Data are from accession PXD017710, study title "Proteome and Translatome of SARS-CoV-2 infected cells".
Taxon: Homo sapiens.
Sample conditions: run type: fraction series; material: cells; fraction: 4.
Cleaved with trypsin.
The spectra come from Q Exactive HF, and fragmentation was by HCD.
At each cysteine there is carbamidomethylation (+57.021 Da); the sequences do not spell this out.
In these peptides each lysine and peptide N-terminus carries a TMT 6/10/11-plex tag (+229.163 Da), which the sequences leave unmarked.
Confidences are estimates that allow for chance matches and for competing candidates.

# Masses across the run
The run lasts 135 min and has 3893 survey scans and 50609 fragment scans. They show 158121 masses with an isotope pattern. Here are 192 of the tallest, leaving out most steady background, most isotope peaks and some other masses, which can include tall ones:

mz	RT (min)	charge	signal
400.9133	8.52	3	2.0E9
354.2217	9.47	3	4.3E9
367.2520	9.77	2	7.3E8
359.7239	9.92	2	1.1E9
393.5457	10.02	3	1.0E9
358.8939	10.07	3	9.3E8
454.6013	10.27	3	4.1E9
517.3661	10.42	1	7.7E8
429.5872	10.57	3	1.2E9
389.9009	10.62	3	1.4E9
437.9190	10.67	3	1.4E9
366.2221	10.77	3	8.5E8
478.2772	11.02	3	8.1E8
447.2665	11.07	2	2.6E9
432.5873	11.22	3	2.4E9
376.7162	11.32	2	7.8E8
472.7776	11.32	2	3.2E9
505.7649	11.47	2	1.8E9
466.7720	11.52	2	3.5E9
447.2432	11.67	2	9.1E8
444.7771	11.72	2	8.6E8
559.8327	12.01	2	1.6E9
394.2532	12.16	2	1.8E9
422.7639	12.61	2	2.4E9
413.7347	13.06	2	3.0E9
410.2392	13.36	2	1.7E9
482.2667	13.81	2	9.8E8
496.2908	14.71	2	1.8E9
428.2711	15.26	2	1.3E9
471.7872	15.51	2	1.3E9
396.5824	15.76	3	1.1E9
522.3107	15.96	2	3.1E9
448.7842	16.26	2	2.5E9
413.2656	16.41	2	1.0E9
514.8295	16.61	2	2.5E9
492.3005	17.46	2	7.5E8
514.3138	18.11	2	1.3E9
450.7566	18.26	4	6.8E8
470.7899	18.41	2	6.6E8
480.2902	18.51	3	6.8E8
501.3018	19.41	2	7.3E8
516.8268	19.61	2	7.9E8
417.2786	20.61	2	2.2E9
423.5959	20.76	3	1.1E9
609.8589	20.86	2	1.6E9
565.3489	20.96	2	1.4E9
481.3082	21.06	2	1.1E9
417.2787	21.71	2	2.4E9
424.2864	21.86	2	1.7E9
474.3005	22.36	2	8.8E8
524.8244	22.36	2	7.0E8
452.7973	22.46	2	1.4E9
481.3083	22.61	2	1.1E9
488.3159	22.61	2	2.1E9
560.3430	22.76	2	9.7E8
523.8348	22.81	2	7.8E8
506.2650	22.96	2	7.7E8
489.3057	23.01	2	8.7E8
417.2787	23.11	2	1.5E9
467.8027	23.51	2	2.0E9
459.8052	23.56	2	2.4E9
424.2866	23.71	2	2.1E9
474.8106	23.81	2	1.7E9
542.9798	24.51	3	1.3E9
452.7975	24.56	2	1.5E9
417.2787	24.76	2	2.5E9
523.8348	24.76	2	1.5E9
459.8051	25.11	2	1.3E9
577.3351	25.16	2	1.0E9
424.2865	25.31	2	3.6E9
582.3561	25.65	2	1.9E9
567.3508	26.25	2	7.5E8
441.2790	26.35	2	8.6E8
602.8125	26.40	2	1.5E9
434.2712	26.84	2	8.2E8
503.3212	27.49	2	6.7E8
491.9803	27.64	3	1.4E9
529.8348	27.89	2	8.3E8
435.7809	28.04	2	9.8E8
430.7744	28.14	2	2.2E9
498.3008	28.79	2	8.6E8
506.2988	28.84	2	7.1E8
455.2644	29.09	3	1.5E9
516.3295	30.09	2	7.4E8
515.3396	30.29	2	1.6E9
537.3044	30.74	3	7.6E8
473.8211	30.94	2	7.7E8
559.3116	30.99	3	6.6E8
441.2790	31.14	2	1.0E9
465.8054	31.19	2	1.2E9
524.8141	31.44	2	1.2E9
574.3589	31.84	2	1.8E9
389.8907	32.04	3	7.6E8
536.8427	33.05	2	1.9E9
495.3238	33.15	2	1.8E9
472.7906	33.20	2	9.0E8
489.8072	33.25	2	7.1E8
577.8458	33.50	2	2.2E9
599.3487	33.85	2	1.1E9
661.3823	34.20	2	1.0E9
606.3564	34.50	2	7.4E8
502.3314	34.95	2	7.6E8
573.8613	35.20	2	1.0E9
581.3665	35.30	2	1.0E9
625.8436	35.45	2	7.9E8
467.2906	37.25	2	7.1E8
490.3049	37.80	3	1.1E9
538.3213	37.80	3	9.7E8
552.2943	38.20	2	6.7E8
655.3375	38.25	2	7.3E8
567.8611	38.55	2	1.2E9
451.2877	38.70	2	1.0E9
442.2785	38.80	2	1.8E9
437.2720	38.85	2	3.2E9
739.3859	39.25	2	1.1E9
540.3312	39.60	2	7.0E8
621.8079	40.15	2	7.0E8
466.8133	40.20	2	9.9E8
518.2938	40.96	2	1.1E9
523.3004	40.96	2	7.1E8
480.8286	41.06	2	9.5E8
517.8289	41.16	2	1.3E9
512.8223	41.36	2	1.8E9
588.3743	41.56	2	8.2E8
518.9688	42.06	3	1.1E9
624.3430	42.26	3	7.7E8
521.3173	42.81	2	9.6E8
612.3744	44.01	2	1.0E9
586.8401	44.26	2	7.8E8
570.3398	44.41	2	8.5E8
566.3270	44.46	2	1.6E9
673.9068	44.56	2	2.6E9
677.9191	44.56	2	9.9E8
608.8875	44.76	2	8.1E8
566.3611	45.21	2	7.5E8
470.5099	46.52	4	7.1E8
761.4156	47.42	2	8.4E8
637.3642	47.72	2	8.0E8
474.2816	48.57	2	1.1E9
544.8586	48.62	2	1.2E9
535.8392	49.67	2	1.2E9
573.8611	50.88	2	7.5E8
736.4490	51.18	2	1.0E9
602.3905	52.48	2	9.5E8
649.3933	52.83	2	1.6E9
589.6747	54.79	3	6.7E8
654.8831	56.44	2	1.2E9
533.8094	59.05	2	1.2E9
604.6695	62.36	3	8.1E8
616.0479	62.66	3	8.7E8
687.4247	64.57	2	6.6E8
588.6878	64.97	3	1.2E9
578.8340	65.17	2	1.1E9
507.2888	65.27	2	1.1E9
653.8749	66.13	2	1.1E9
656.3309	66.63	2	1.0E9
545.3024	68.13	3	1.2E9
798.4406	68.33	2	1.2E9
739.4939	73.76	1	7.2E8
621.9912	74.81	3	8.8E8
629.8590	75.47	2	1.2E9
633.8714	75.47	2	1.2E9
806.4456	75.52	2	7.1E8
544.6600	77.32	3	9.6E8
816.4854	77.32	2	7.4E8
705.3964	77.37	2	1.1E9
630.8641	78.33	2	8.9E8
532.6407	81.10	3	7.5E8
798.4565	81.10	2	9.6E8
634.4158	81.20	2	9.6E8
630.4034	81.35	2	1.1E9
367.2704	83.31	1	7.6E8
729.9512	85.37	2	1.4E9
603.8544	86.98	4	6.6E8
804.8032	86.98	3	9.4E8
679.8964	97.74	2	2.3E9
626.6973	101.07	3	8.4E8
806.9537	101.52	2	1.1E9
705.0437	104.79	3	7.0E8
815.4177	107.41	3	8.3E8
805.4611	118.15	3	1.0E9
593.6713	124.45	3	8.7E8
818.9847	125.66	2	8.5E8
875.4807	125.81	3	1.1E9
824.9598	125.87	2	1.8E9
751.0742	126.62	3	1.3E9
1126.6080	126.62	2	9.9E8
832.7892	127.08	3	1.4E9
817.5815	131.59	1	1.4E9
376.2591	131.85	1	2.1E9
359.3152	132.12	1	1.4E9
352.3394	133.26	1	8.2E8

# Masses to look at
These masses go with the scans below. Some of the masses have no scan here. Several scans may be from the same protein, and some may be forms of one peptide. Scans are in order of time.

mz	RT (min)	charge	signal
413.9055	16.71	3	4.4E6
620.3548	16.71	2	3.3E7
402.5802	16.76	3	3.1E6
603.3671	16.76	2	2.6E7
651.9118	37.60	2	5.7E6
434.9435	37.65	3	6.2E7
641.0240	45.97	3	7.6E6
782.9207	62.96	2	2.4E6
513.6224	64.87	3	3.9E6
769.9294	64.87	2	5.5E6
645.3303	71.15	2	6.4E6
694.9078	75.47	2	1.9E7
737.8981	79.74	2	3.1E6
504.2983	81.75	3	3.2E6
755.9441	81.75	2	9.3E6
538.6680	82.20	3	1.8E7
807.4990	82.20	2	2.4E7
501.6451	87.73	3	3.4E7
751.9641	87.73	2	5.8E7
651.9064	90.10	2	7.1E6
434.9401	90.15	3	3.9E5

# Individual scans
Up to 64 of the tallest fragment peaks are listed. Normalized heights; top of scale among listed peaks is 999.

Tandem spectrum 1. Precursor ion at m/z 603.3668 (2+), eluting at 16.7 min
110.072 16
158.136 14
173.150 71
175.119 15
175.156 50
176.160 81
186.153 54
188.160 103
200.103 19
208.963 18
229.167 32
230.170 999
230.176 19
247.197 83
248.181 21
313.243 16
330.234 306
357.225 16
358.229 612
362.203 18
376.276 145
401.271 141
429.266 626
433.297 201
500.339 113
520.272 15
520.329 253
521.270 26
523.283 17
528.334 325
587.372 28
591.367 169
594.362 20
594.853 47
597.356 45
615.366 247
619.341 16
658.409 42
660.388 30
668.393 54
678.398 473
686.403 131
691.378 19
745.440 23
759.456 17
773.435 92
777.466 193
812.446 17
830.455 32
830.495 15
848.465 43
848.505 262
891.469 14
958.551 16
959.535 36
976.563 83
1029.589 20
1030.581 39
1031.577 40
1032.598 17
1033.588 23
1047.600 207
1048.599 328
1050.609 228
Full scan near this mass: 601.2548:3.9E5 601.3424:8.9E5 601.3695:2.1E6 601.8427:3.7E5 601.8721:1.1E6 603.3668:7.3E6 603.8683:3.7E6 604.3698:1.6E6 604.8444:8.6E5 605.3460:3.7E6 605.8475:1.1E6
Likeliest peptide: QAVSASGK [near certain, 99%]
From: Cytochrome b-c1 complex subunit 7 (UQCRB, P14927)
Marked peaks:
110.072 16 = unknown
158.136 14 = unknown
173.150 71 = unknown
175.119 15 = unknown
175.156 50 = unknown
176.160 81 = unknown
186.153 54 = unknown
188.160 103 = unknown
200.103 19 = unknown
208.963 18 = unknown
229.167 32 = unknown
230.170 999 = whole tag
230.176 19 = unknown
247.197 83 = unknown
248.181 21 = unknown
313.243 16 = unknown
330.234 306 = a1
357.225 16 = unknown
358.229 612 = b1
362.203 18 = unknown
376.276 145 = y1
401.271 141 = a2
429.266 626 = b2
433.297 201 = y2
500.339 113 = a3
520.272 15 = unknown
520.329 253 = y3
521.270 26 = unknown
523.283 17 = unknown
528.334 325 = b3
587.372 28 = a4
591.367 169 = y4
594.362 20 = p-H2O(2+)
594.853 47 = p-NH3(2+)
597.356 45 = b4-H2O
615.366 247 = b4
619.341 16 = unknown
658.409 42 = a5
660.388 30 = y5-H2O
668.393 54 = b5-H2O
678.398 473 = y5
686.403 131 = b5
691.378 19 = unknown
745.440 23 = a6
759.456 17 = y6-H2O
773.435 92 = b6
777.466 193 = y6
812.446 17 = b7-H2O
830.455 32 = b7
830.495 15 = y7-H2O
848.465 43 = unknown
848.505 262 = y7
891.469 14 = unknown
958.551 16 = unknown
959.535 36 = unknown
976.563 83 = unknown
1029.589 20 = unknown
1030.581 39 = unknown
1031.577 40 = unknown
1032.598 17 = unknown
1033.588 23 = unknown
1047.600 207 = unknown
1048.599 328 = unknown
1050.609 228 = unknown

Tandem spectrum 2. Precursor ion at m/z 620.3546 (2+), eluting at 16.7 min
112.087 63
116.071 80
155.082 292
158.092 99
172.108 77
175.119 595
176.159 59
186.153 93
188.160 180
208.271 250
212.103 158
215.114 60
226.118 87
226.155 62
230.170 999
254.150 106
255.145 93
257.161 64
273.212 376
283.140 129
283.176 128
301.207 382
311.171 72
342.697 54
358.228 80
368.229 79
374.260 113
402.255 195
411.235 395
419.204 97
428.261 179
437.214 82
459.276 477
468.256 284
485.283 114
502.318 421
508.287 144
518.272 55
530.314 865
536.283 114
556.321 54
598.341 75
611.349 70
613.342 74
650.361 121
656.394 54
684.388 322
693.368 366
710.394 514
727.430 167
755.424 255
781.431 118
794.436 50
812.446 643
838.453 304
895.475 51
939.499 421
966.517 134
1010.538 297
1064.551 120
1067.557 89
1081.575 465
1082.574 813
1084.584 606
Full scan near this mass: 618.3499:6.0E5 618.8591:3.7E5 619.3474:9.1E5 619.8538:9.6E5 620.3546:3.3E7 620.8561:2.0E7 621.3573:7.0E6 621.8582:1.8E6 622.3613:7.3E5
Likeliest peptide: ATGAPGAGPGVR [near certain, 99%]
From: Sterol 26-hydroxylase, mitochondrial (CYP27A1, Q02318)
Marked peaks:
112.087 63 = immonium R-NH3
116.071 80 = unknown
155.082 292 = PG internal
158.092 99 = y1-NH3
172.108 77 = unknown
175.119 595 = y1
176.159 59 = unknown
186.153 93 = unknown
188.160 180 = unknown
208.271 250 = unknown
212.103 158 = GPG internal
215.114 60 = unknown
226.118 87 = GAP internal
226.155 62 = unknown
230.170 999 = whole tag
254.150 106 = PGV internal
255.145 93 = unknown
257.161 64 = y2-NH3
273.212 376 = a1
283.140 129 = GAPG internal
283.176 128 = unknown
301.207 382 = b1
311.171 72 = GPGV internal
342.697 54 = unknown
358.228 80 = unknown
368.229 79 = unknown
374.260 113 = a2
402.255 195 = b2
411.235 395 = y4-NH3
419.204 97 = unknown
428.261 179 = y4
437.214 82 = PGAGPG internal
459.276 477 = b3
468.256 284 = y5-NH3
485.283 114 = y5
502.318 421 = a4
508.287 144 = unknown
518.272 55 = unknown
530.314 865 = b4
536.283 114 = unknown
556.321 54 = y6
598.341 75 = unknown
611.349 70 = p-H2O(2+)
613.342 74 = y7
650.361 121 = unknown
656.394 54 = a6
684.388 322 = b6
693.368 366 = y8-NH3
710.394 514 = y8
727.430 167 = a7
755.424 255 = b7
781.431 118 = y9
794.436 50 = b8-H2O
812.446 643 = b8
838.453 304 = y10
895.475 51 = unknown
939.499 421 = y11
966.517 134 = b10
1010.538 297 = unknown
1064.551 120 = unknown
1067.557 89 = unknown
1081.575 465 = unknown
1082.574 813 = unknown
1084.584 606 = unknown

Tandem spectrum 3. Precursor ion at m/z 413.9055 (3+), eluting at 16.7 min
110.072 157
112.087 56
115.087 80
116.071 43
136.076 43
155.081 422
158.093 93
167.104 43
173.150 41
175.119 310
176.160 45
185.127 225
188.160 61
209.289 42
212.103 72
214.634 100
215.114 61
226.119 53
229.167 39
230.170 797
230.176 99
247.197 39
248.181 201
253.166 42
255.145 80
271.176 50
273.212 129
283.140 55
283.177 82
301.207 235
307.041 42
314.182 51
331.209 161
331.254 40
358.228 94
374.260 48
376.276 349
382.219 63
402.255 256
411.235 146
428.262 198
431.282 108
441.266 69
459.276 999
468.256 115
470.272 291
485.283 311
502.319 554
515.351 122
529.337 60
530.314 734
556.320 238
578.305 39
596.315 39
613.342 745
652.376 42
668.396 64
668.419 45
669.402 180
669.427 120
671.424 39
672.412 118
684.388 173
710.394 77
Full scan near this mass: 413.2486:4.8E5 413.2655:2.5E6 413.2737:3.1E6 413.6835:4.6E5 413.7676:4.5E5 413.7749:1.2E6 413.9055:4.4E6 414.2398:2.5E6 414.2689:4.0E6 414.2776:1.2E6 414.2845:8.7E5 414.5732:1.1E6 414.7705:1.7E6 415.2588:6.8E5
The same neutral mass as scan 2, at another charge and at about the same time. Recurring here: scan 2's b4, b6, y1, y4, y5, y6, y7 and y8.
Likeliest peptide: ATGAPGAGPGVR [near certain, 99%]
From: Sterol 26-hydroxylase, mitochondrial (CYP27A1, Q02318)
Marked peaks:
110.072 157 = unknown
112.087 56 = immonium R-NH3
115.087 80 = unknown
116.071 43 = unknown
136.076 43 = unknown
155.081 422 = PG internal
158.093 93 = y1-NH3
167.104 43 = unknown
173.150 41 = unknown
175.119 310 = y1
176.160 45 = unknown
185.127 225 = unknown
188.160 61 = unknown
209.289 42 = unknown
212.103 72 = GPG internal
214.634 100 = y4(2+)
215.114 61 = unknown
226.119 53 = GAP internal
229.167 39 = unknown
230.170 797 = whole tag
230.176 99 = unknown
247.197 39 = unknown
248.181 201 = unknown
253.166 42 = unknown
255.145 80 = unknown
271.176 50 = unknown
273.212 129 = a1
283.140 55 = GAPG internal
283.177 82 = unknown
301.207 235 = b1
307.041 42 = unknown
314.182 51 = y3-NH3
331.209 161 = y3
331.254 40 = unknown
358.228 94 = unknown
374.260 48 = a2
376.276 349 = unknown
382.219 63 = unknown
402.255 256 = b2
411.235 146 = y4-NH3
428.262 198 = y4
431.282 108 = a3
441.266 69 = b3-H2O
459.276 999 = b3
468.256 115 = y5-NH3
470.272 291 = unknown
485.283 311 = y5
502.319 554 = a4
515.351 122 = unknown
529.337 60 = unknown
530.314 734 = b4
556.320 238 = y6
578.305 39 = unknown
596.315 39 = y7-NH3
613.342 745 = y7
652.376 42 = unknown
668.396 64 = unknown
668.419 45 = unknown
669.402 180 = unknown
669.427 120 = unknown
671.424 39 = unknown
672.412 118 = unknown
684.388 173 = b6
710.394 77 = y8

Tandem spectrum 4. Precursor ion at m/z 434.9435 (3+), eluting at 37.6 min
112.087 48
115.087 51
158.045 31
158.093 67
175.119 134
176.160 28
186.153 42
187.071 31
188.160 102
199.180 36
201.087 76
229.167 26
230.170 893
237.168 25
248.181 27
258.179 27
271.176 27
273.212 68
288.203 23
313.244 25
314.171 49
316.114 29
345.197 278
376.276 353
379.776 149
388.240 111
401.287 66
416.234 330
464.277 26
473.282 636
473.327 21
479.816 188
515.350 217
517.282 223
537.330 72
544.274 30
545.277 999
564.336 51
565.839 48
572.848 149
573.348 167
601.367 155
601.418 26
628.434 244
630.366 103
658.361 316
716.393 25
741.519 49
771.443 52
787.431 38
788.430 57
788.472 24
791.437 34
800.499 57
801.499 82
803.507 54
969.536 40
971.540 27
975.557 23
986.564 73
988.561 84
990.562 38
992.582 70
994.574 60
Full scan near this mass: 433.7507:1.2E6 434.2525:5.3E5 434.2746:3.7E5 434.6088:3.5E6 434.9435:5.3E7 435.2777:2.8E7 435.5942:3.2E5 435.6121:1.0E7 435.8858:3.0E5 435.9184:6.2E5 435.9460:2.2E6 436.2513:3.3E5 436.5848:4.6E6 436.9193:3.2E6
Likeliest peptide: DAEILRK [near certain, 99%]
From: Annexin A7 (ANXA7, P20073)
Marked peaks:
112.087 48 = immonium R-NH3
115.087 51 = unknown
158.045 31 = unknown
158.093 67 = unknown
175.119 134 = unknown
176.160 28 = unknown
186.153 42 = unknown
187.071 31 = unknown
188.160 102 = unknown
199.180 36 = unknown
201.087 76 = AE internal
229.167 26 = unknown
230.170 893 = whole tag
237.168 25 = unknown
248.181 27 = unknown
258.179 27 = y2-NH3(2+)
271.176 27 = unknown
273.212 68 = unknown
288.203 23 = unknown
313.244 25 = unknown
314.171 49 = AEI internal
316.114 29 = unknown
345.197 278 = b1
376.276 353 = y1
379.776 149 = y4(2+)
388.240 111 = a2
401.287 66 = unknown
416.234 330 = b2
464.277 26 = b6(2+)
473.282 636 = unknown
473.327 21 = unknown
479.816 188 = y6(2+)
515.350 217 = y2-NH3
517.282 223 = a3
537.330 72 = unknown
544.274 30 = unknown
545.277 999 = b3
564.336 51 = unknown
565.839 48 = unknown
572.848 149 = unknown
573.348 167 = unknown
601.367 155 = unknown
601.418 26 = unknown
628.434 244 = y3-NH3
630.366 103 = a4
658.361 316 = b4
716.393 25 = unknown
741.519 49 = y4-NH3
771.443 52 = b5
787.431 38 = unknown
788.430 57 = unknown
788.472 24 = unknown
791.437 34 = unknown
800.499 57 = unknown
801.499 82 = unknown
803.507 54 = unknown
969.536 40 = unknown
971.540 27 = unknown
975.557 23 = unknown
986.564 73 = unknown
988.561 84 = unknown
990.562 38 = unknown
992.582 70 = unknown
994.574 60 = unknown

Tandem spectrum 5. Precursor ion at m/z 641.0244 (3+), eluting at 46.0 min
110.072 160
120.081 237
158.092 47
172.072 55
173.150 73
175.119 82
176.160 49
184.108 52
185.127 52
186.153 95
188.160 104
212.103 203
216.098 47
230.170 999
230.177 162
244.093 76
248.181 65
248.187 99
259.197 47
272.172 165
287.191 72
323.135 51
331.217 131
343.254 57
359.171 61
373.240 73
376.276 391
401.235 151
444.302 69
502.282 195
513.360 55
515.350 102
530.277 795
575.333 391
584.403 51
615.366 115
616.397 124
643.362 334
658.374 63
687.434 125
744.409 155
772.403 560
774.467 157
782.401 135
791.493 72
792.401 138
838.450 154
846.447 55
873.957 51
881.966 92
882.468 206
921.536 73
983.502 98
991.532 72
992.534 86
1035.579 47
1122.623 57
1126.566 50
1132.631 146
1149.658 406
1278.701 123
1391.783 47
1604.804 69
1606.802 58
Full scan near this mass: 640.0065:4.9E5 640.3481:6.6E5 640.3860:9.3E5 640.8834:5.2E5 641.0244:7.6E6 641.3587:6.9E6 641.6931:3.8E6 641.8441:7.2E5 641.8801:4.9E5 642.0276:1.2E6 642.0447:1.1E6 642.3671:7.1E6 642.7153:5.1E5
Likeliest peptide: GNEIEPNFSATRK [near certain, 99%]
From: Arpin (ARPIN, Q7Z6K5)
Marked peaks:
110.072 160 = unknown
120.081 237 = immonium F
158.092 47 = unknown
172.072 55 = unknown
173.150 73 = unknown
175.119 82 = unknown
176.160 49 = unknown
184.108 52 = PN-CO internal
185.127 52 = unknown
186.153 95 = unknown
188.160 104 = unknown
212.103 203 = PN internal
216.098 47 = NE-CO internal
230.170 999 = whole tag
230.177 162 = unknown
244.093 76 = NE internal
248.181 65 = unknown
248.187 99 = unknown
259.197 47 = a1
272.172 165 = unknown
287.191 72 = b1
323.135 51 = unknown
331.217 131 = unknown
343.254 57 = unknown
359.171 61 = PNF internal
373.240 73 = a2
376.276 391 = y1
401.235 151 = b2
444.302 69 = unknown
502.282 195 = a3
513.360 55 = unknown
515.350 102 = y2-NH3
530.277 795 = b3
575.333 391 = y8(2+)
584.403 51 = unknown
615.366 115 = a4
616.397 124 = y3-NH3
643.362 334 = b4
658.374 63 = unknown
687.434 125 = y4-NH3
744.409 155 = a5
772.403 560 = b5
774.467 157 = y5-NH3
782.401 135 = unknown
791.493 72 = y5
792.401 138 = unknown
838.450 154 = unknown
846.447 55 = unknown
873.957 51 = unknown
881.966 92 = unknown
882.468 206 = unknown
921.536 73 = y6-NH3
983.502 98 = b7
991.532 72 = unknown
992.534 86 = unknown
1035.579 47 = y7-NH3
1122.623 57 = unknown
1126.566 50 = unknown
1132.631 146 = y8-NH3
1149.658 406 = y8
1278.701 123 = y9
1391.783 47 = y10
1604.804 69 = unknown
1606.802 58 = unknown

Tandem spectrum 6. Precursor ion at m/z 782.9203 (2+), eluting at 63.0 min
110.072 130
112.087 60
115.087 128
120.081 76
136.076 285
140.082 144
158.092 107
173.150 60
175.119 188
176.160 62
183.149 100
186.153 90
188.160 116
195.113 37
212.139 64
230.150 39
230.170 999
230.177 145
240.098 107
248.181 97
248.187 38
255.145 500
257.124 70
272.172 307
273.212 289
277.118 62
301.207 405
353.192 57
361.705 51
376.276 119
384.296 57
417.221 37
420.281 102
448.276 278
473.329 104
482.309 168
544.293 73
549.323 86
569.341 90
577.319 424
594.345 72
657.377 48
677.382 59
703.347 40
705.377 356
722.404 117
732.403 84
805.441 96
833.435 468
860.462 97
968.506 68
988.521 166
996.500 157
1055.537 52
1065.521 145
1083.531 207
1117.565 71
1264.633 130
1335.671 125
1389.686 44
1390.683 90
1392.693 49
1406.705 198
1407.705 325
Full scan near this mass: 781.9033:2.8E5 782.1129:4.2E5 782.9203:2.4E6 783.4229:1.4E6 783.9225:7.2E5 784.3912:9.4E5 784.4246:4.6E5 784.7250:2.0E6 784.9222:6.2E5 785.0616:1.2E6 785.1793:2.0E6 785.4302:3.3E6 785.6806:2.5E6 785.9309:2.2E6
Likeliest peptide: AFEQQYSPIPR [near certain, 99%]
From: NADPH oxidase 1 (NOX1, Q9Y5S8)
Marked peaks:
110.072 130 = unknown
112.087 60 = immonium R-NH3
115.087 128 = unknown
120.081 76 = immonium F
136.076 285 = immonium Y
140.082 144 = unknown
158.092 107 = y1-NH3
173.150 60 = unknown
175.119 188 = y1
176.160 62 = unknown
183.149 100 = unknown
186.153 90 = unknown
188.160 116 = unknown
195.113 37 = unknown
212.139 64 = unknown
230.150 39 = unknown
230.170 999 = whole tag
230.177 145 = unknown
240.098 107 = unknown
248.181 97 = unknown
248.187 38 = unknown
255.145 500 = y2-NH3
257.124 70 = QQ internal
272.172 307 = y2
273.212 289 = a1
277.118 62 = FE internal
301.207 405 = b1
353.192 57 = unknown
361.705 51 = unknown
376.276 119 = unknown
384.296 57 = unknown
417.221 37 = unknown
420.281 102 = a2
448.276 278 = b2
473.329 104 = unknown
482.309 168 = y4
544.293 73 = unknown
549.323 86 = a3
569.341 90 = y5
577.319 424 = b3
594.345 72 = unknown
657.377 48 = unknown
677.382 59 = a4
703.347 40 = unknown
705.377 356 = b4
722.404 117 = unknown
732.403 84 = y6
805.441 96 = a5
833.435 468 = b5
860.462 97 = y7
968.506 68 = a6
988.521 166 = y8
996.500 157 = b6
1055.537 52 = a7
1065.521 145 = b7-H2O
1083.531 207 = b7
1117.565 71 = y9
1264.633 130 = y10
1335.671 125 = unknown
1389.686 44 = unknown
1390.683 90 = unknown
1392.693 49 = unknown
1406.705 198 = unknown
1407.705 325 = unknown

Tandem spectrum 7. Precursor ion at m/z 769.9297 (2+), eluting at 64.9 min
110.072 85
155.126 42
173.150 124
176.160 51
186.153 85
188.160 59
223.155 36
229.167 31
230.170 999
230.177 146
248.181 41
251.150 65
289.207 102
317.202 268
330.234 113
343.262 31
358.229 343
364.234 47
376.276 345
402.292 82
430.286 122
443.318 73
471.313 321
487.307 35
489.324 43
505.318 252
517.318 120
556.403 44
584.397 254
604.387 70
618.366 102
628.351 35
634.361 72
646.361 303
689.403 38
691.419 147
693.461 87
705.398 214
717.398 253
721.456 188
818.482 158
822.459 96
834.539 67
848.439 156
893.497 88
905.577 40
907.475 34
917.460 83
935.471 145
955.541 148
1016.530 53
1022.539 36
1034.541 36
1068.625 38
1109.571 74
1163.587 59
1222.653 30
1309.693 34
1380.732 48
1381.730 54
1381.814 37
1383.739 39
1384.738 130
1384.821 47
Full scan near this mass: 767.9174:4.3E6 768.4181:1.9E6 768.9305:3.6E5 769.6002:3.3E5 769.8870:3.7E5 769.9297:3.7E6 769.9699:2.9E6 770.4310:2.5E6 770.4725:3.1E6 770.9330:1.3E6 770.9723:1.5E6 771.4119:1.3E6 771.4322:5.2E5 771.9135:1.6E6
Likeliest peptide: SLSEAMSVEK [near certain, 99%]
From: Parafibromin (CDC73, Q6P1J9)
Marked peaks:
110.072 85 = unknown
155.126 42 = unknown
173.150 124 = unknown
176.160 51 = unknown
186.153 85 = unknown
188.160 59 = unknown
223.155 36 = unknown
229.167 31 = unknown
230.170 999 = whole tag
230.177 146 = unknown
248.181 41 = unknown
251.150 65 = unknown
289.207 102 = a1
317.202 268 = b1
330.234 113 = unknown
343.262 31 = unknown
358.229 343 = unknown
364.234 47 = unknown
376.276 345 = y1
402.292 82 = a2
430.286 122 = b2
443.318 73 = unknown
471.313 321 = unknown
487.307 35 = y2-H2O
489.324 43 = a3
505.318 252 = y2
517.318 120 = b3
556.403 44 = unknown
584.397 254 = unknown
604.387 70 = y3
618.366 102 = a4
628.351 35 = b4-H2O
634.361 72 = unknown
646.361 303 = b4
689.403 38 = a5
691.419 147 = y4
693.461 87 = unknown
705.398 214 = unknown
717.398 253 = b5
721.456 188 = unknown
818.482 158 = unknown
822.459 96 = y5
834.539 67 = unknown
848.439 156 = b6
893.497 88 = y6
905.577 40 = unknown
907.475 34 = a7
917.460 83 = b7-H2O
935.471 145 = b7
955.541 148 = unknown
1016.530 53 = b8-H2O
1022.539 36 = y7
1034.541 36 = b8
1068.625 38 = unknown
1109.571 74 = y8
1163.587 59 = b9
1222.653 30 = y9
1309.693 34 = unknown
1380.732 48 = unknown
1381.730 54 = unknown
1381.814 37 = unknown
1383.739 39 = unknown
1384.738 130 = unknown
1384.821 47 = unknown
Apparently also in the isolation window: QLLHLAEEK [z=2] - b2 471.313, b3 584.397, y3 634.361, y4 705.398, b4 721.456, y5 818.482, b5 834.539, b6 905.577, y6 955.541, y7 1068.625

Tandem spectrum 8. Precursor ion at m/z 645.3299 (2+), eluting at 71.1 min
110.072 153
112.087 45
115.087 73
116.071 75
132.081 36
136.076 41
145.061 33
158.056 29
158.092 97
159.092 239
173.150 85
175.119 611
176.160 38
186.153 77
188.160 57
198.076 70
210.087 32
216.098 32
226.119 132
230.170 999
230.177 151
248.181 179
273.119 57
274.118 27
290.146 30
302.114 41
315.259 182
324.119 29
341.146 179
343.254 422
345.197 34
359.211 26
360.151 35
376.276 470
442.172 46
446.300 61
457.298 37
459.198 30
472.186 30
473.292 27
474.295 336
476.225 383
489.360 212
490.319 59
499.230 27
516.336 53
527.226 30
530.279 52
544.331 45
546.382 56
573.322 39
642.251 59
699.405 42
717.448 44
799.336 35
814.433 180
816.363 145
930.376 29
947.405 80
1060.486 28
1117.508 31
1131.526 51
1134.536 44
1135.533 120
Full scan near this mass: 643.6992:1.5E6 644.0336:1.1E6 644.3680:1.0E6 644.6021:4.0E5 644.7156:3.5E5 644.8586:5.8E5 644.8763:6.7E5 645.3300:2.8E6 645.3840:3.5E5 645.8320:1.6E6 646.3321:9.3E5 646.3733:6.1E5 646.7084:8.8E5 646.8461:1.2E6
Likeliest peptide: LMPQDWDR [near certain, 99%]
From: Parafibromin (CDC73, Q6P1J9)
Marked peaks:
110.072 153 = unknown
112.087 45 = immonium R-NH3
115.087 73 = unknown
116.071 75 = unknown
132.081 36 = unknown
136.076 41 = unknown
145.061 33 = unknown
158.056 29 = unknown
158.092 97 = y1-NH3
159.092 239 = immonium W
173.150 85 = unknown
175.119 611 = y1
176.160 38 = unknown
186.153 77 = unknown
188.160 57 = unknown
198.076 70 = unknown
210.087 32 = unknown
216.098 32 = unknown
226.119 132 = PQ internal
230.170 999 = whole tag
230.177 151 = unknown
248.181 179 = unknown
273.119 57 = y2-NH3
274.118 27 = DW-CO internal
290.146 30 = y2
302.114 41 = DW internal
315.259 182 = a1
324.119 29 = unknown
341.146 179 = PQD internal
343.254 422 = b1
345.197 34 = unknown
359.211 26 = unknown
360.151 35 = unknown
376.276 470 = unknown
442.172 46 = unknown
446.300 61 = a2
457.298 37 = unknown
459.198 30 = y3-NH3
472.186 30 = MPQD internal
473.292 27 = unknown
474.295 336 = b2
476.225 383 = y3
489.360 212 = unknown
490.319 59 = unknown
499.230 27 = unknown
516.336 53 = unknown
527.226 30 = PQDW internal
530.279 52 = unknown
544.331 45 = unknown
546.382 56 = unknown
573.322 39 = unknown
642.251 59 = PQDWD internal
699.405 42 = b4
717.448 44 = unknown
799.336 35 = y6-NH3
814.433 180 = b5
816.363 145 = y6
930.376 29 = y7-NH3
947.405 80 = y7
1060.486 28 = unknown
1117.508 31 = unknown
1131.526 51 = unknown
1134.536 44 = unknown
1135.533 120 = unknown

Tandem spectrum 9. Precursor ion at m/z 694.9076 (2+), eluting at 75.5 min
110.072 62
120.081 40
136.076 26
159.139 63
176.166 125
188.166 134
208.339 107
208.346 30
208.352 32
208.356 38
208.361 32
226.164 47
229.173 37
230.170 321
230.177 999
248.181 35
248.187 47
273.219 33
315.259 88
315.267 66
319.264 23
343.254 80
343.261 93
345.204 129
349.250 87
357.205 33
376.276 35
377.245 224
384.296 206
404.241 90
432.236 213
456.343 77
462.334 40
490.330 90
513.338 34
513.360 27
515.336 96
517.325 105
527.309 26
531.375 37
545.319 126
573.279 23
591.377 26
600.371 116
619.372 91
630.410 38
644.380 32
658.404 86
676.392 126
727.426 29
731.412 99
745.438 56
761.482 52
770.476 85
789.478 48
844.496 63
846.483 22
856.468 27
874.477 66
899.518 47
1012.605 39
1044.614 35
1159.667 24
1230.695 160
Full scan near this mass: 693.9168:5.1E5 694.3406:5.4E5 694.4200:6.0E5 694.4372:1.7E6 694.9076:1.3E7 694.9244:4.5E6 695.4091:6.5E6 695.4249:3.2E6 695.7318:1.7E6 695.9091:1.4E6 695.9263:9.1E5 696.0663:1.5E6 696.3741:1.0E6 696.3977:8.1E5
Likeliest peptide: no peptide assigned

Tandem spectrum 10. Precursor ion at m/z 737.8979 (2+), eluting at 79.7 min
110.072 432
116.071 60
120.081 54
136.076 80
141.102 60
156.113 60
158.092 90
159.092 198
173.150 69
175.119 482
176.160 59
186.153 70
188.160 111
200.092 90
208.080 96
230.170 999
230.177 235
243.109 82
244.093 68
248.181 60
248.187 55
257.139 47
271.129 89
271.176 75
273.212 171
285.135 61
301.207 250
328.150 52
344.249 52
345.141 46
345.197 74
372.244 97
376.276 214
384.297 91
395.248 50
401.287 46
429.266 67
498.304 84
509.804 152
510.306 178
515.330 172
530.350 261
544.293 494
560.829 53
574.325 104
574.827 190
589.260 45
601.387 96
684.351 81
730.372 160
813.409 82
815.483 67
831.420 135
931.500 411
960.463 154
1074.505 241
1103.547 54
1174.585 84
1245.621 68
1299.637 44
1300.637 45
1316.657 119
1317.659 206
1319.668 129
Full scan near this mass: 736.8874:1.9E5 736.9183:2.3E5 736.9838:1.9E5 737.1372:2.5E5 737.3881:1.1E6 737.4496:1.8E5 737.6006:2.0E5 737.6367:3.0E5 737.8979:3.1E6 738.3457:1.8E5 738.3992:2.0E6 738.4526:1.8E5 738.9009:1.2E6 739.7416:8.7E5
Likeliest peptide: AAGDWTENLIR [near certain, 99%]
From: NADPH oxidase 1 (NOX1, Q9Y5S8)
Marked peaks:
110.072 432 = unknown
116.071 60 = unknown
120.081 54 = unknown
136.076 80 = unknown
141.102 60 = unknown
156.113 60 = unknown
158.092 90 = y1-NH3
159.092 198 = immonium W
173.150 69 = unknown
175.119 482 = y1
176.160 59 = unknown
186.153 70 = unknown
188.160 111 = unknown
200.092 90 = unknown
208.080 96 = unknown
230.170 999 = whole tag
230.177 235 = unknown
243.109 82 = unknown
244.093 68 = EN internal
248.181 60 = unknown
248.187 55 = unknown
257.139 47 = unknown
271.129 89 = unknown
271.176 75 = y2-NH3
273.212 171 = a1
285.135 61 = unknown
301.207 250 = b1
328.150 52 = unknown
344.249 52 = a2
345.141 46 = TEN internal
345.197 74 = unknown
372.244 97 = b2
376.276 214 = unknown
384.297 91 = unknown
395.248 50 = unknown
401.287 46 = y3
429.266 67 = b3
498.304 84 = y4-NH3
509.804 152 = unknown
510.306 178 = unknown
515.330 172 = y4
530.350 261 = unknown
544.293 494 = b4
560.829 53 = unknown
574.325 104 = unknown
574.827 190 = unknown
589.260 45 = unknown
601.387 96 = unknown
684.351 81 = unknown
730.372 160 = b5
813.409 82 = b6-H2O
815.483 67 = unknown
831.420 135 = b6
931.500 411 = y7
960.463 154 = b7
1074.505 241 = b8
1103.547 54 = y9
1174.585 84 = y10
1245.621 68 = unknown
1299.637 44 = unknown
1300.637 45 = unknown
1316.657 119 = unknown
1317.659 206 = unknown
1319.668 129 = unknown

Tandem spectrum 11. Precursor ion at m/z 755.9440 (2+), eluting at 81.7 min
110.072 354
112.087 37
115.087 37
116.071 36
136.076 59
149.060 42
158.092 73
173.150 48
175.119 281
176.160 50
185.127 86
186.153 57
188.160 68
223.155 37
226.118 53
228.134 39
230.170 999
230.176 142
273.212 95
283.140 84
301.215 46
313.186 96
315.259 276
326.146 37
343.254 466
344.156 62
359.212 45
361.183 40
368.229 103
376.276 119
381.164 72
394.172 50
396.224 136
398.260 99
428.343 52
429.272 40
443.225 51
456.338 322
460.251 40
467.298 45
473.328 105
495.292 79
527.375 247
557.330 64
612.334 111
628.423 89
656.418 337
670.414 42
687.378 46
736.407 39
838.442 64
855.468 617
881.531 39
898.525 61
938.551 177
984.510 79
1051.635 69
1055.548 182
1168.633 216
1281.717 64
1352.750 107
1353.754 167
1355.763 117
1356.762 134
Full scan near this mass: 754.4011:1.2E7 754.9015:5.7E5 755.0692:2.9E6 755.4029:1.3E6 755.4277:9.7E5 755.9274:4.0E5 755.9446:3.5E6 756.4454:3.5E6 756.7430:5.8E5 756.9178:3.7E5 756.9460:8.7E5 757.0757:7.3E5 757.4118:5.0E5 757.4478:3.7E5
Likeliest peptide: LLAEPAGGLVGER [near certain, 99%]
From: Inositol-tetrakisphosphate 1-kinase (ITPK1, Q13572)
Marked peaks:
110.072 354 = unknown
112.087 37 = immonium R-NH3
115.087 37 = unknown
116.071 36 = unknown
136.076 59 = unknown
149.060 42 = unknown
158.092 73 = y1-NH3
173.150 48 = unknown
175.119 281 = y1
176.160 50 = unknown
185.127 86 = LA internal
186.153 57 = unknown
188.160 68 = unknown
223.155 37 = unknown
226.118 53 = PAG internal
228.134 39 = GGL internal
230.170 999 = whole tag
230.176 142 = unknown
273.212 95 = unknown
283.140 84 = PAGG internal
301.215 46 = unknown
313.186 96 = unknown
315.259 276 = a1
326.146 37 = unknown
343.254 466 = b1
344.156 62 = y3-NH3
359.212 45 = unknown
361.183 40 = y3
368.229 103 = unknown
376.276 119 = unknown
381.164 72 = unknown
394.172 50 = unknown
396.224 136 = PAGGL internal
398.260 99 = unknown
428.343 52 = a2
429.272 40 = unknown
443.225 51 = y4-NH3
456.338 322 = b2
460.251 40 = y4
467.298 45 = unknown
473.328 105 = unknown
495.292 79 = PAGGLV internal
527.375 247 = b3
557.330 64 = unknown
612.334 111 = unknown
628.423 89 = a4
656.418 337 = b4
670.414 42 = unknown
687.378 46 = y7
736.407 39 = unknown
838.442 64 = y9-NH3
855.468 617 = y9
881.531 39 = b7
898.525 61 = unknown
938.551 177 = b8
984.510 79 = y10
1051.635 69 = b9
1055.548 182 = y11
1168.633 216 = y12
1281.717 64 = unknown
1352.750 107 = unknown
1353.754 167 = unknown
1355.763 117 = unknown
1356.762 134 = unknown

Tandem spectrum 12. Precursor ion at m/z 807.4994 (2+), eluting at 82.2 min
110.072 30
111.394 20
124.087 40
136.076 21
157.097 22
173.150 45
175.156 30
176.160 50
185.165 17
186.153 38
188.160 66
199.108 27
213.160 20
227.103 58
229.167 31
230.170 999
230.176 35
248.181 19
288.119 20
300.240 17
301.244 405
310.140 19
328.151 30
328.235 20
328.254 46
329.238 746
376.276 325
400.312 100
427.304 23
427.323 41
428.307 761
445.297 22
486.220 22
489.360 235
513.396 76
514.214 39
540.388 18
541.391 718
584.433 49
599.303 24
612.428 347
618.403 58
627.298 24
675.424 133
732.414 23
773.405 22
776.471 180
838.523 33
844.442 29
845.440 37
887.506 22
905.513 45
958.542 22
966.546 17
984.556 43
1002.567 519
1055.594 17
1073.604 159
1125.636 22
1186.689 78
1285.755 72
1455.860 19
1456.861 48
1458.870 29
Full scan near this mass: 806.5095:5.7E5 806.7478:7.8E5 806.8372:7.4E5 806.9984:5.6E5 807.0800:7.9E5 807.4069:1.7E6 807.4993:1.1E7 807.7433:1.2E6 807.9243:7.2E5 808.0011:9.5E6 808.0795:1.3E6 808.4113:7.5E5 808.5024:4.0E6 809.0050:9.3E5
Likeliest peptide: VVLAPETGELK [near certain, 99%]
From: Sterol 26-hydroxylase, mitochondrial (CYP27A1, Q02318)
Marked peaks:
110.072 30 = unknown
111.394 20 = unknown
124.087 40 = unknown
136.076 21 = unknown
157.097 22 = unknown
173.150 45 = unknown
175.156 30 = unknown
176.160 50 = unknown
185.165 17 = VL-CO internal
186.153 38 = unknown
188.160 66 = unknown
199.108 27 = PE-CO internal
213.160 20 = VL internal
227.103 58 = PE internal
229.167 31 = unknown
230.170 999 = whole tag
230.176 35 = unknown
248.181 19 = unknown
288.119 20 = ETG internal
300.240 17 = unknown
301.244 405 = a1
310.140 19 = PET-H2O internal
328.151 30 = PET internal
328.235 20 = unknown
328.254 46 = unknown
329.238 746 = b1
376.276 325 = y1
400.312 100 = a2
427.304 23 = unknown
427.323 41 = unknown
428.307 761 = b2
445.297 22 = unknown
486.220 22 = unknown
489.360 235 = y2
513.396 76 = a3
514.214 39 = PETGE internal
540.388 18 = unknown
541.391 718 = b3
584.433 49 = a4
599.303 24 = unknown
612.428 347 = b4
618.403 58 = y3
627.298 24 = PETGEL internal
675.424 133 = y4
732.414 23 = unknown
773.405 22 = unknown
776.471 180 = y5
838.523 33 = b6
844.442 29 = unknown
845.440 37 = unknown
887.506 22 = y6-H2O
905.513 45 = y6
958.542 22 = unknown
966.546 17 = unknown
984.556 43 = y7-H2O
1002.567 519 = y7
1055.594 17 = y8-H2O
1073.604 159 = y8
1125.636 22 = b9
1186.689 78 = y9
1285.755 72 = y10
1455.860 19 = unknown
1456.861 48 = unknown
1458.870 29 = unknown

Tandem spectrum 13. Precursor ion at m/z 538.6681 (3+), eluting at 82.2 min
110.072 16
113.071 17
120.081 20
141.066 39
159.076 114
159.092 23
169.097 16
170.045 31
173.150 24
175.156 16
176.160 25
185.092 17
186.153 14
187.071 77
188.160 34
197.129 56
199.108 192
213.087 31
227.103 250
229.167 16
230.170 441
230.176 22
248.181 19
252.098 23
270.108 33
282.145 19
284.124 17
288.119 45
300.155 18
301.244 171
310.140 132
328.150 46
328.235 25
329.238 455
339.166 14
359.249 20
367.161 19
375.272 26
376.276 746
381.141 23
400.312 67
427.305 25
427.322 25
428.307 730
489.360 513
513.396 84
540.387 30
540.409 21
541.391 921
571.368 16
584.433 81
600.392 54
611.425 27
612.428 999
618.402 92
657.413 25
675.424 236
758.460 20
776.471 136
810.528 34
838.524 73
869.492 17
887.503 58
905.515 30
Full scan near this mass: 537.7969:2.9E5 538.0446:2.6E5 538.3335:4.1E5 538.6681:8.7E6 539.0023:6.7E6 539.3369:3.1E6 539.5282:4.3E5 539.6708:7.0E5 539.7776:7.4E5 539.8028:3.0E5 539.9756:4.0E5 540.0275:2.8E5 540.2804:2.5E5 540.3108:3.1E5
The same neutral mass as scan 12, in a different charge state and at about the same time. Recurring here: that scan's b4, b6, y1, y2, y3, y4, y5 and y6.
Likeliest peptide: VVLAPETGELK [near certain, 99%]
From: Sterol 26-hydroxylase, mitochondrial (CYP27A1, Q02318)
Marked peaks:
110.072 16 = unknown
113.071 17 = unknown
120.081 20 = unknown
141.066 39 = TG-H2O internal
159.076 114 = TG internal
159.092 23 = unknown
169.097 16 = AP internal
170.045 31 = unknown
173.150 24 = unknown
175.156 16 = unknown
176.160 25 = unknown
185.092 17 = unknown
186.153 14 = unknown
187.071 77 = GE internal
188.160 34 = unknown
197.129 56 = unknown
199.108 192 = PE-CO internal
213.087 31 = unknown
227.103 250 = PE internal
229.167 16 = unknown
230.170 441 = whole tag
230.176 22 = unknown
248.181 19 = unknown
252.098 23 = unknown
270.108 33 = ETG-H2O internal
282.145 19 = GEL-H2O internal
284.124 17 = unknown
288.119 45 = ETG internal
300.155 18 = GEL internal
301.244 171 = a1
310.140 132 = PET-H2O internal
328.150 46 = PET internal
328.235 25 = unknown
329.238 455 = b1
339.166 14 = unknown
359.249 20 = y1-NH3
367.161 19 = unknown
375.272 26 = unknown
376.276 746 = y1
381.141 23 = unknown
400.312 67 = a2
427.305 25 = unknown
427.322 25 = unknown
428.307 730 = b2
489.360 513 = y2
513.396 84 = a3
540.387 30 = unknown
540.409 21 = unknown
541.391 921 = b3
571.368 16 = unknown
584.433 81 = a4
600.392 54 = y3-H2O
611.425 27 = unknown
612.428 999 = b4
618.402 92 = y3
657.413 25 = y4-H2O
675.424 236 = y4
758.460 20 = y5-H2O
776.471 136 = y5
810.528 34 = a6
838.524 73 = b6
869.492 17 = unknown
887.503 58 = y6-H2O
905.515 30 = y6

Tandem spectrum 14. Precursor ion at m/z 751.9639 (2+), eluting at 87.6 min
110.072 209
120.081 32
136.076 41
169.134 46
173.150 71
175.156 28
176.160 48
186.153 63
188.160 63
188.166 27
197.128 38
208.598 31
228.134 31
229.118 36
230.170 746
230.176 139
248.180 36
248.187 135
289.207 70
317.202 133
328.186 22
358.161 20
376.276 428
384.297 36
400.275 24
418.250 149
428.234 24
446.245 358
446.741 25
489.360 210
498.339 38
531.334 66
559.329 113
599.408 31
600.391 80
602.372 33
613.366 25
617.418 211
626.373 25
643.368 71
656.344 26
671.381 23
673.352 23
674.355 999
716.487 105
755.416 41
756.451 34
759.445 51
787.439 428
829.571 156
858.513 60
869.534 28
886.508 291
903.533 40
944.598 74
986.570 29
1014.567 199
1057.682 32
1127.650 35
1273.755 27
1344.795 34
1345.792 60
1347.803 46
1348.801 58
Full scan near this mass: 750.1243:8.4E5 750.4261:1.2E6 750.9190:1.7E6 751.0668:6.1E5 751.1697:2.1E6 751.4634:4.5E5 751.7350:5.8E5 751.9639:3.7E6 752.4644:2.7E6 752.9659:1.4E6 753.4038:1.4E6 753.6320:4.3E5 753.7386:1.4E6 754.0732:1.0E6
Likeliest peptide: SEIDLVQIK [near certain, 99%]
From: Annexin A7 (ANXA7, P20073)
Marked peaks:
110.072 209 = unknown
120.081 32 = unknown
136.076 41 = unknown
169.134 46 = unknown
173.150 71 = unknown
175.156 28 = unknown
176.160 48 = unknown
186.153 63 = unknown
188.160 63 = unknown
188.166 27 = unknown
197.128 38 = unknown
208.598 31 = unknown
228.134 31 = VQ internal
229.118 36 = ID internal
230.170 746 = whole tag
230.176 139 = unknown
248.180 36 = unknown
248.187 135 = unknown
289.207 70 = a1
317.202 133 = b1
328.186 22 = DLV internal
358.161 20 = EID internal
376.276 428 = y1
384.297 36 = unknown
400.275 24 = unknown
418.250 149 = a2
428.234 24 = b2-H2O
446.245 358 = b2
446.741 25 = unknown
489.360 210 = y2
498.339 38 = unknown
531.334 66 = a3
559.329 113 = b3
599.408 31 = y3-H2O
600.391 80 = y3-NH3
602.372 33 = unknown
613.366 25 = unknown
617.418 211 = y3
626.373 25 = unknown
643.368 71 = unknown
656.344 26 = b4-H2O
671.381 23 = unknown
673.352 23 = unknown
674.355 999 = b4
716.487 105 = y4
755.416 41 = unknown
756.451 34 = unknown
759.445 51 = a5
787.439 428 = b5
829.571 156 = y5
858.513 60 = a6
869.534 28 = unknown
886.508 291 = b6
903.533 40 = unknown
944.598 74 = y6
986.570 29 = a7
1014.567 199 = b7
1057.682 32 = y7
1127.650 35 = b8
1273.755 27 = unknown
1344.795 34 = unknown
1345.792 60 = unknown
1347.803 46 = unknown
1348.801 58 = unknown

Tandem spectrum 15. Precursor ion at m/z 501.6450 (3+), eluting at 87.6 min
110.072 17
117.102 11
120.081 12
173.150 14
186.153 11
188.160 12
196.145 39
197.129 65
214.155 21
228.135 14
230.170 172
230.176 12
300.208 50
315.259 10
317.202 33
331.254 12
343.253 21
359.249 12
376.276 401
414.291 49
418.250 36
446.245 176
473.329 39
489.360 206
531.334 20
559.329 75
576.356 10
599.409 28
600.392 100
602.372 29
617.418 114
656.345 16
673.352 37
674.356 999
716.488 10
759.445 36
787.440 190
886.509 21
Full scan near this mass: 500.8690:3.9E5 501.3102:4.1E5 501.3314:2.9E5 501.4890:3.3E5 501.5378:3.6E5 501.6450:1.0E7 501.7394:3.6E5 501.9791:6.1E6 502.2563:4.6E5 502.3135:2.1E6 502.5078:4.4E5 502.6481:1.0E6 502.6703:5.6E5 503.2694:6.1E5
Same neutral mass as scan 14, at another charge and at about the same time. The peaks in common include scan 14's b3, b4, b5, b6, y1, y2, y3 and y4.
Likeliest peptide: SEIDLVQIK [near certain, 99%]
From: Annexin A7 (ANXA7, P20073)
Marked peaks:
110.072 17 = unknown
117.102 11 = unknown
120.081 12 = unknown
173.150 14 = unknown
186.153 11 = unknown
188.160 12 = unknown
196.145 39 = unknown
197.129 65 = unknown
214.155 21 = unknown
228.135 14 = VQ internal
230.170 172 = whole tag
230.176 12 = unknown
300.208 50 = unknown
315.259 10 = unknown
317.202 33 = b1
331.254 12 = unknown
343.253 21 = unknown
359.249 12 = y1-NH3
376.276 401 = y1
414.291 49 = unknown
418.250 36 = a2
446.245 176 = b2
473.329 39 = unknown
489.360 206 = y2
531.334 20 = a3
559.329 75 = b3
576.356 10 = unknown
599.409 28 = y3-H2O
600.392 100 = y3-NH3
602.372 29 = unknown
617.418 114 = y3
656.345 16 = b4-H2O
673.352 37 = unknown
674.356 999 = b4
716.488 10 = y4
759.445 36 = a5
787.440 190 = b5
886.509 21 = b6

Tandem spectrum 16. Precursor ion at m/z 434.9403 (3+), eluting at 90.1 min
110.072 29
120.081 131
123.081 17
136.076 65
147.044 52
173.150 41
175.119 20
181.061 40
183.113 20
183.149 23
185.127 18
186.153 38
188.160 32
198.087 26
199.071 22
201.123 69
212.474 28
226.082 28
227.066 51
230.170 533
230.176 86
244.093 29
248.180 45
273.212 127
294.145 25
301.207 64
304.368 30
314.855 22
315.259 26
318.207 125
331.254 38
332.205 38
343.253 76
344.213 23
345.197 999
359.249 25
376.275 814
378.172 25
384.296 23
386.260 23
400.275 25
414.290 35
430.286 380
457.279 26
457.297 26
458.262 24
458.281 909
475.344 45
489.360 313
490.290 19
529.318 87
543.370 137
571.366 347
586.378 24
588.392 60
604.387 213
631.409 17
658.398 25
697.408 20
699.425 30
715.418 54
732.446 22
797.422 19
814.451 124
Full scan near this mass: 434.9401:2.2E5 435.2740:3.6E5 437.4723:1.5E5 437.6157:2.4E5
Likeliest peptide: DLLQDLK [very likely, 95%]
From: Parafibromin (CDC73, Q6P1J9) (or a close relative)
Marked peaks:
110.072 29 = unknown
120.081 131 = unknown
123.081 17 = unknown
136.076 65 = unknown
147.044 52 = unknown
173.150 41 = unknown
175.119 20 = unknown
181.061 40 = unknown
183.113 20 = unknown
183.149 23 = unknown
185.127 18 = unknown
186.153 38 = unknown
188.160 32 = unknown
198.087 26 = unknown
199.071 22 = unknown
201.123 69 = unknown
212.474 28 = unknown
226.082 28 = unknown
227.066 51 = unknown
230.170 533 = whole tag
230.176 86 = unknown
244.093 29 = QD internal
248.180 45 = unknown
273.212 127 = unknown
294.145 25 = unknown
301.207 64 = unknown
304.368 30 = unknown
314.855 22 = unknown
315.259 26 = unknown
318.207 125 = unknown
331.254 38 = unknown
332.205 38 = unknown
343.253 76 = unknown
344.213 23 = unknown
345.197 999 = b1
359.249 25 = y1-NH3
376.275 814 = y1
378.172 25 = unknown
384.296 23 = unknown
386.260 23 = unknown
400.275 25 = unknown
414.290 35 = unknown
430.286 380 = a2
457.279 26 = unknown
457.297 26 = unknown
458.262 24 = unknown
458.281 909 = b2
475.344 45 = unknown
489.360 313 = y2
490.290 19 = unknown
529.318 87 = unknown
543.370 137 = a3
571.366 347 = b3
586.378 24 = y3-H2O
588.392 60 = unknown
604.387 213 = y3
631.409 17 = unknown
658.398 25 = unknown
697.408 20 = unknown
699.425 30 = b4
715.418 54 = y4-NH3
732.446 22 = y4
797.422 19 = b5-NH3
814.451 124 = b5

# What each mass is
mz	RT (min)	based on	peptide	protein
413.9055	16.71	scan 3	ATGAPGAGPGVR	CYP27A1
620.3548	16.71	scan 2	ATGAPGAGPGVR	CYP27A1
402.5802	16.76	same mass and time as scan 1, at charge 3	QAVSASGK	UQCRB
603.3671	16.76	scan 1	QAVSASGK	UQCRB
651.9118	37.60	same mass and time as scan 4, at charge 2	DAEILRK	ANXA7
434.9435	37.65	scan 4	DAEILRK	ANXA7
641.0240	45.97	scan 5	GNEIEPNFSATRK	ARPIN
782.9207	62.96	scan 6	AFEQQYSPIPR	NOX1
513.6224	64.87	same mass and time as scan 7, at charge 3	SLSEAMSVEK	CDC73
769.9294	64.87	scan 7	SLSEAMSVEK	CDC73
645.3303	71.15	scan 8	LMPQDWDR	CDC73
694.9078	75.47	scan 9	not assigned	-
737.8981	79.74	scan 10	AAGDWTENLIR	NOX1
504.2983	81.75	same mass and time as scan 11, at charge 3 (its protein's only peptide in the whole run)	LLAEPAGGLVGER	ITPK1 (rests on one peptide)
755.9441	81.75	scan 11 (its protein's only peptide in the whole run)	LLAEPAGGLVGER	ITPK1 (rests on one peptide)
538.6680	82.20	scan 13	VVLAPETGELK	CYP27A1
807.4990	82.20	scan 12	VVLAPETGELK	CYP27A1
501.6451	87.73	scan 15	SEIDLVQIK	ANXA7
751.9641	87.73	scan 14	SEIDLVQIK	ANXA7
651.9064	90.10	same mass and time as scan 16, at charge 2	DLLQDLK	CDC73 (or a close relative)
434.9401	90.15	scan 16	DLLQDLK	CDC73 (or a close relative)

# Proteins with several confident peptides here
- Scans 2, 3, 12 and 13: 2 peptides of Sterol 26-hydroxylase, mitochondrial (CYP27A1, Q02318). These scans cover residues 40-51 and 499-509 of its 531 residues.
- Scans 4, 14 and 15: 2 peptides of Annexin A7 (ANXA7, P20073). These scans cover residues 190-196 and 447-455 of its 488 residues.
- Scans 6 and 10: 2 peptides of NADPH oxidase 1 (NOX1, Q9Y5S8). These scans cover residues 357-378 of its 564 residues.
- Scans 7, 8 and 16: 3 peptides of Parafibromin (CDC73, Q6P1J9). These scans cover residues 172-181, 379-385 and 434-441 of its 531 residues. 1 of the peptides could also come from a close relative.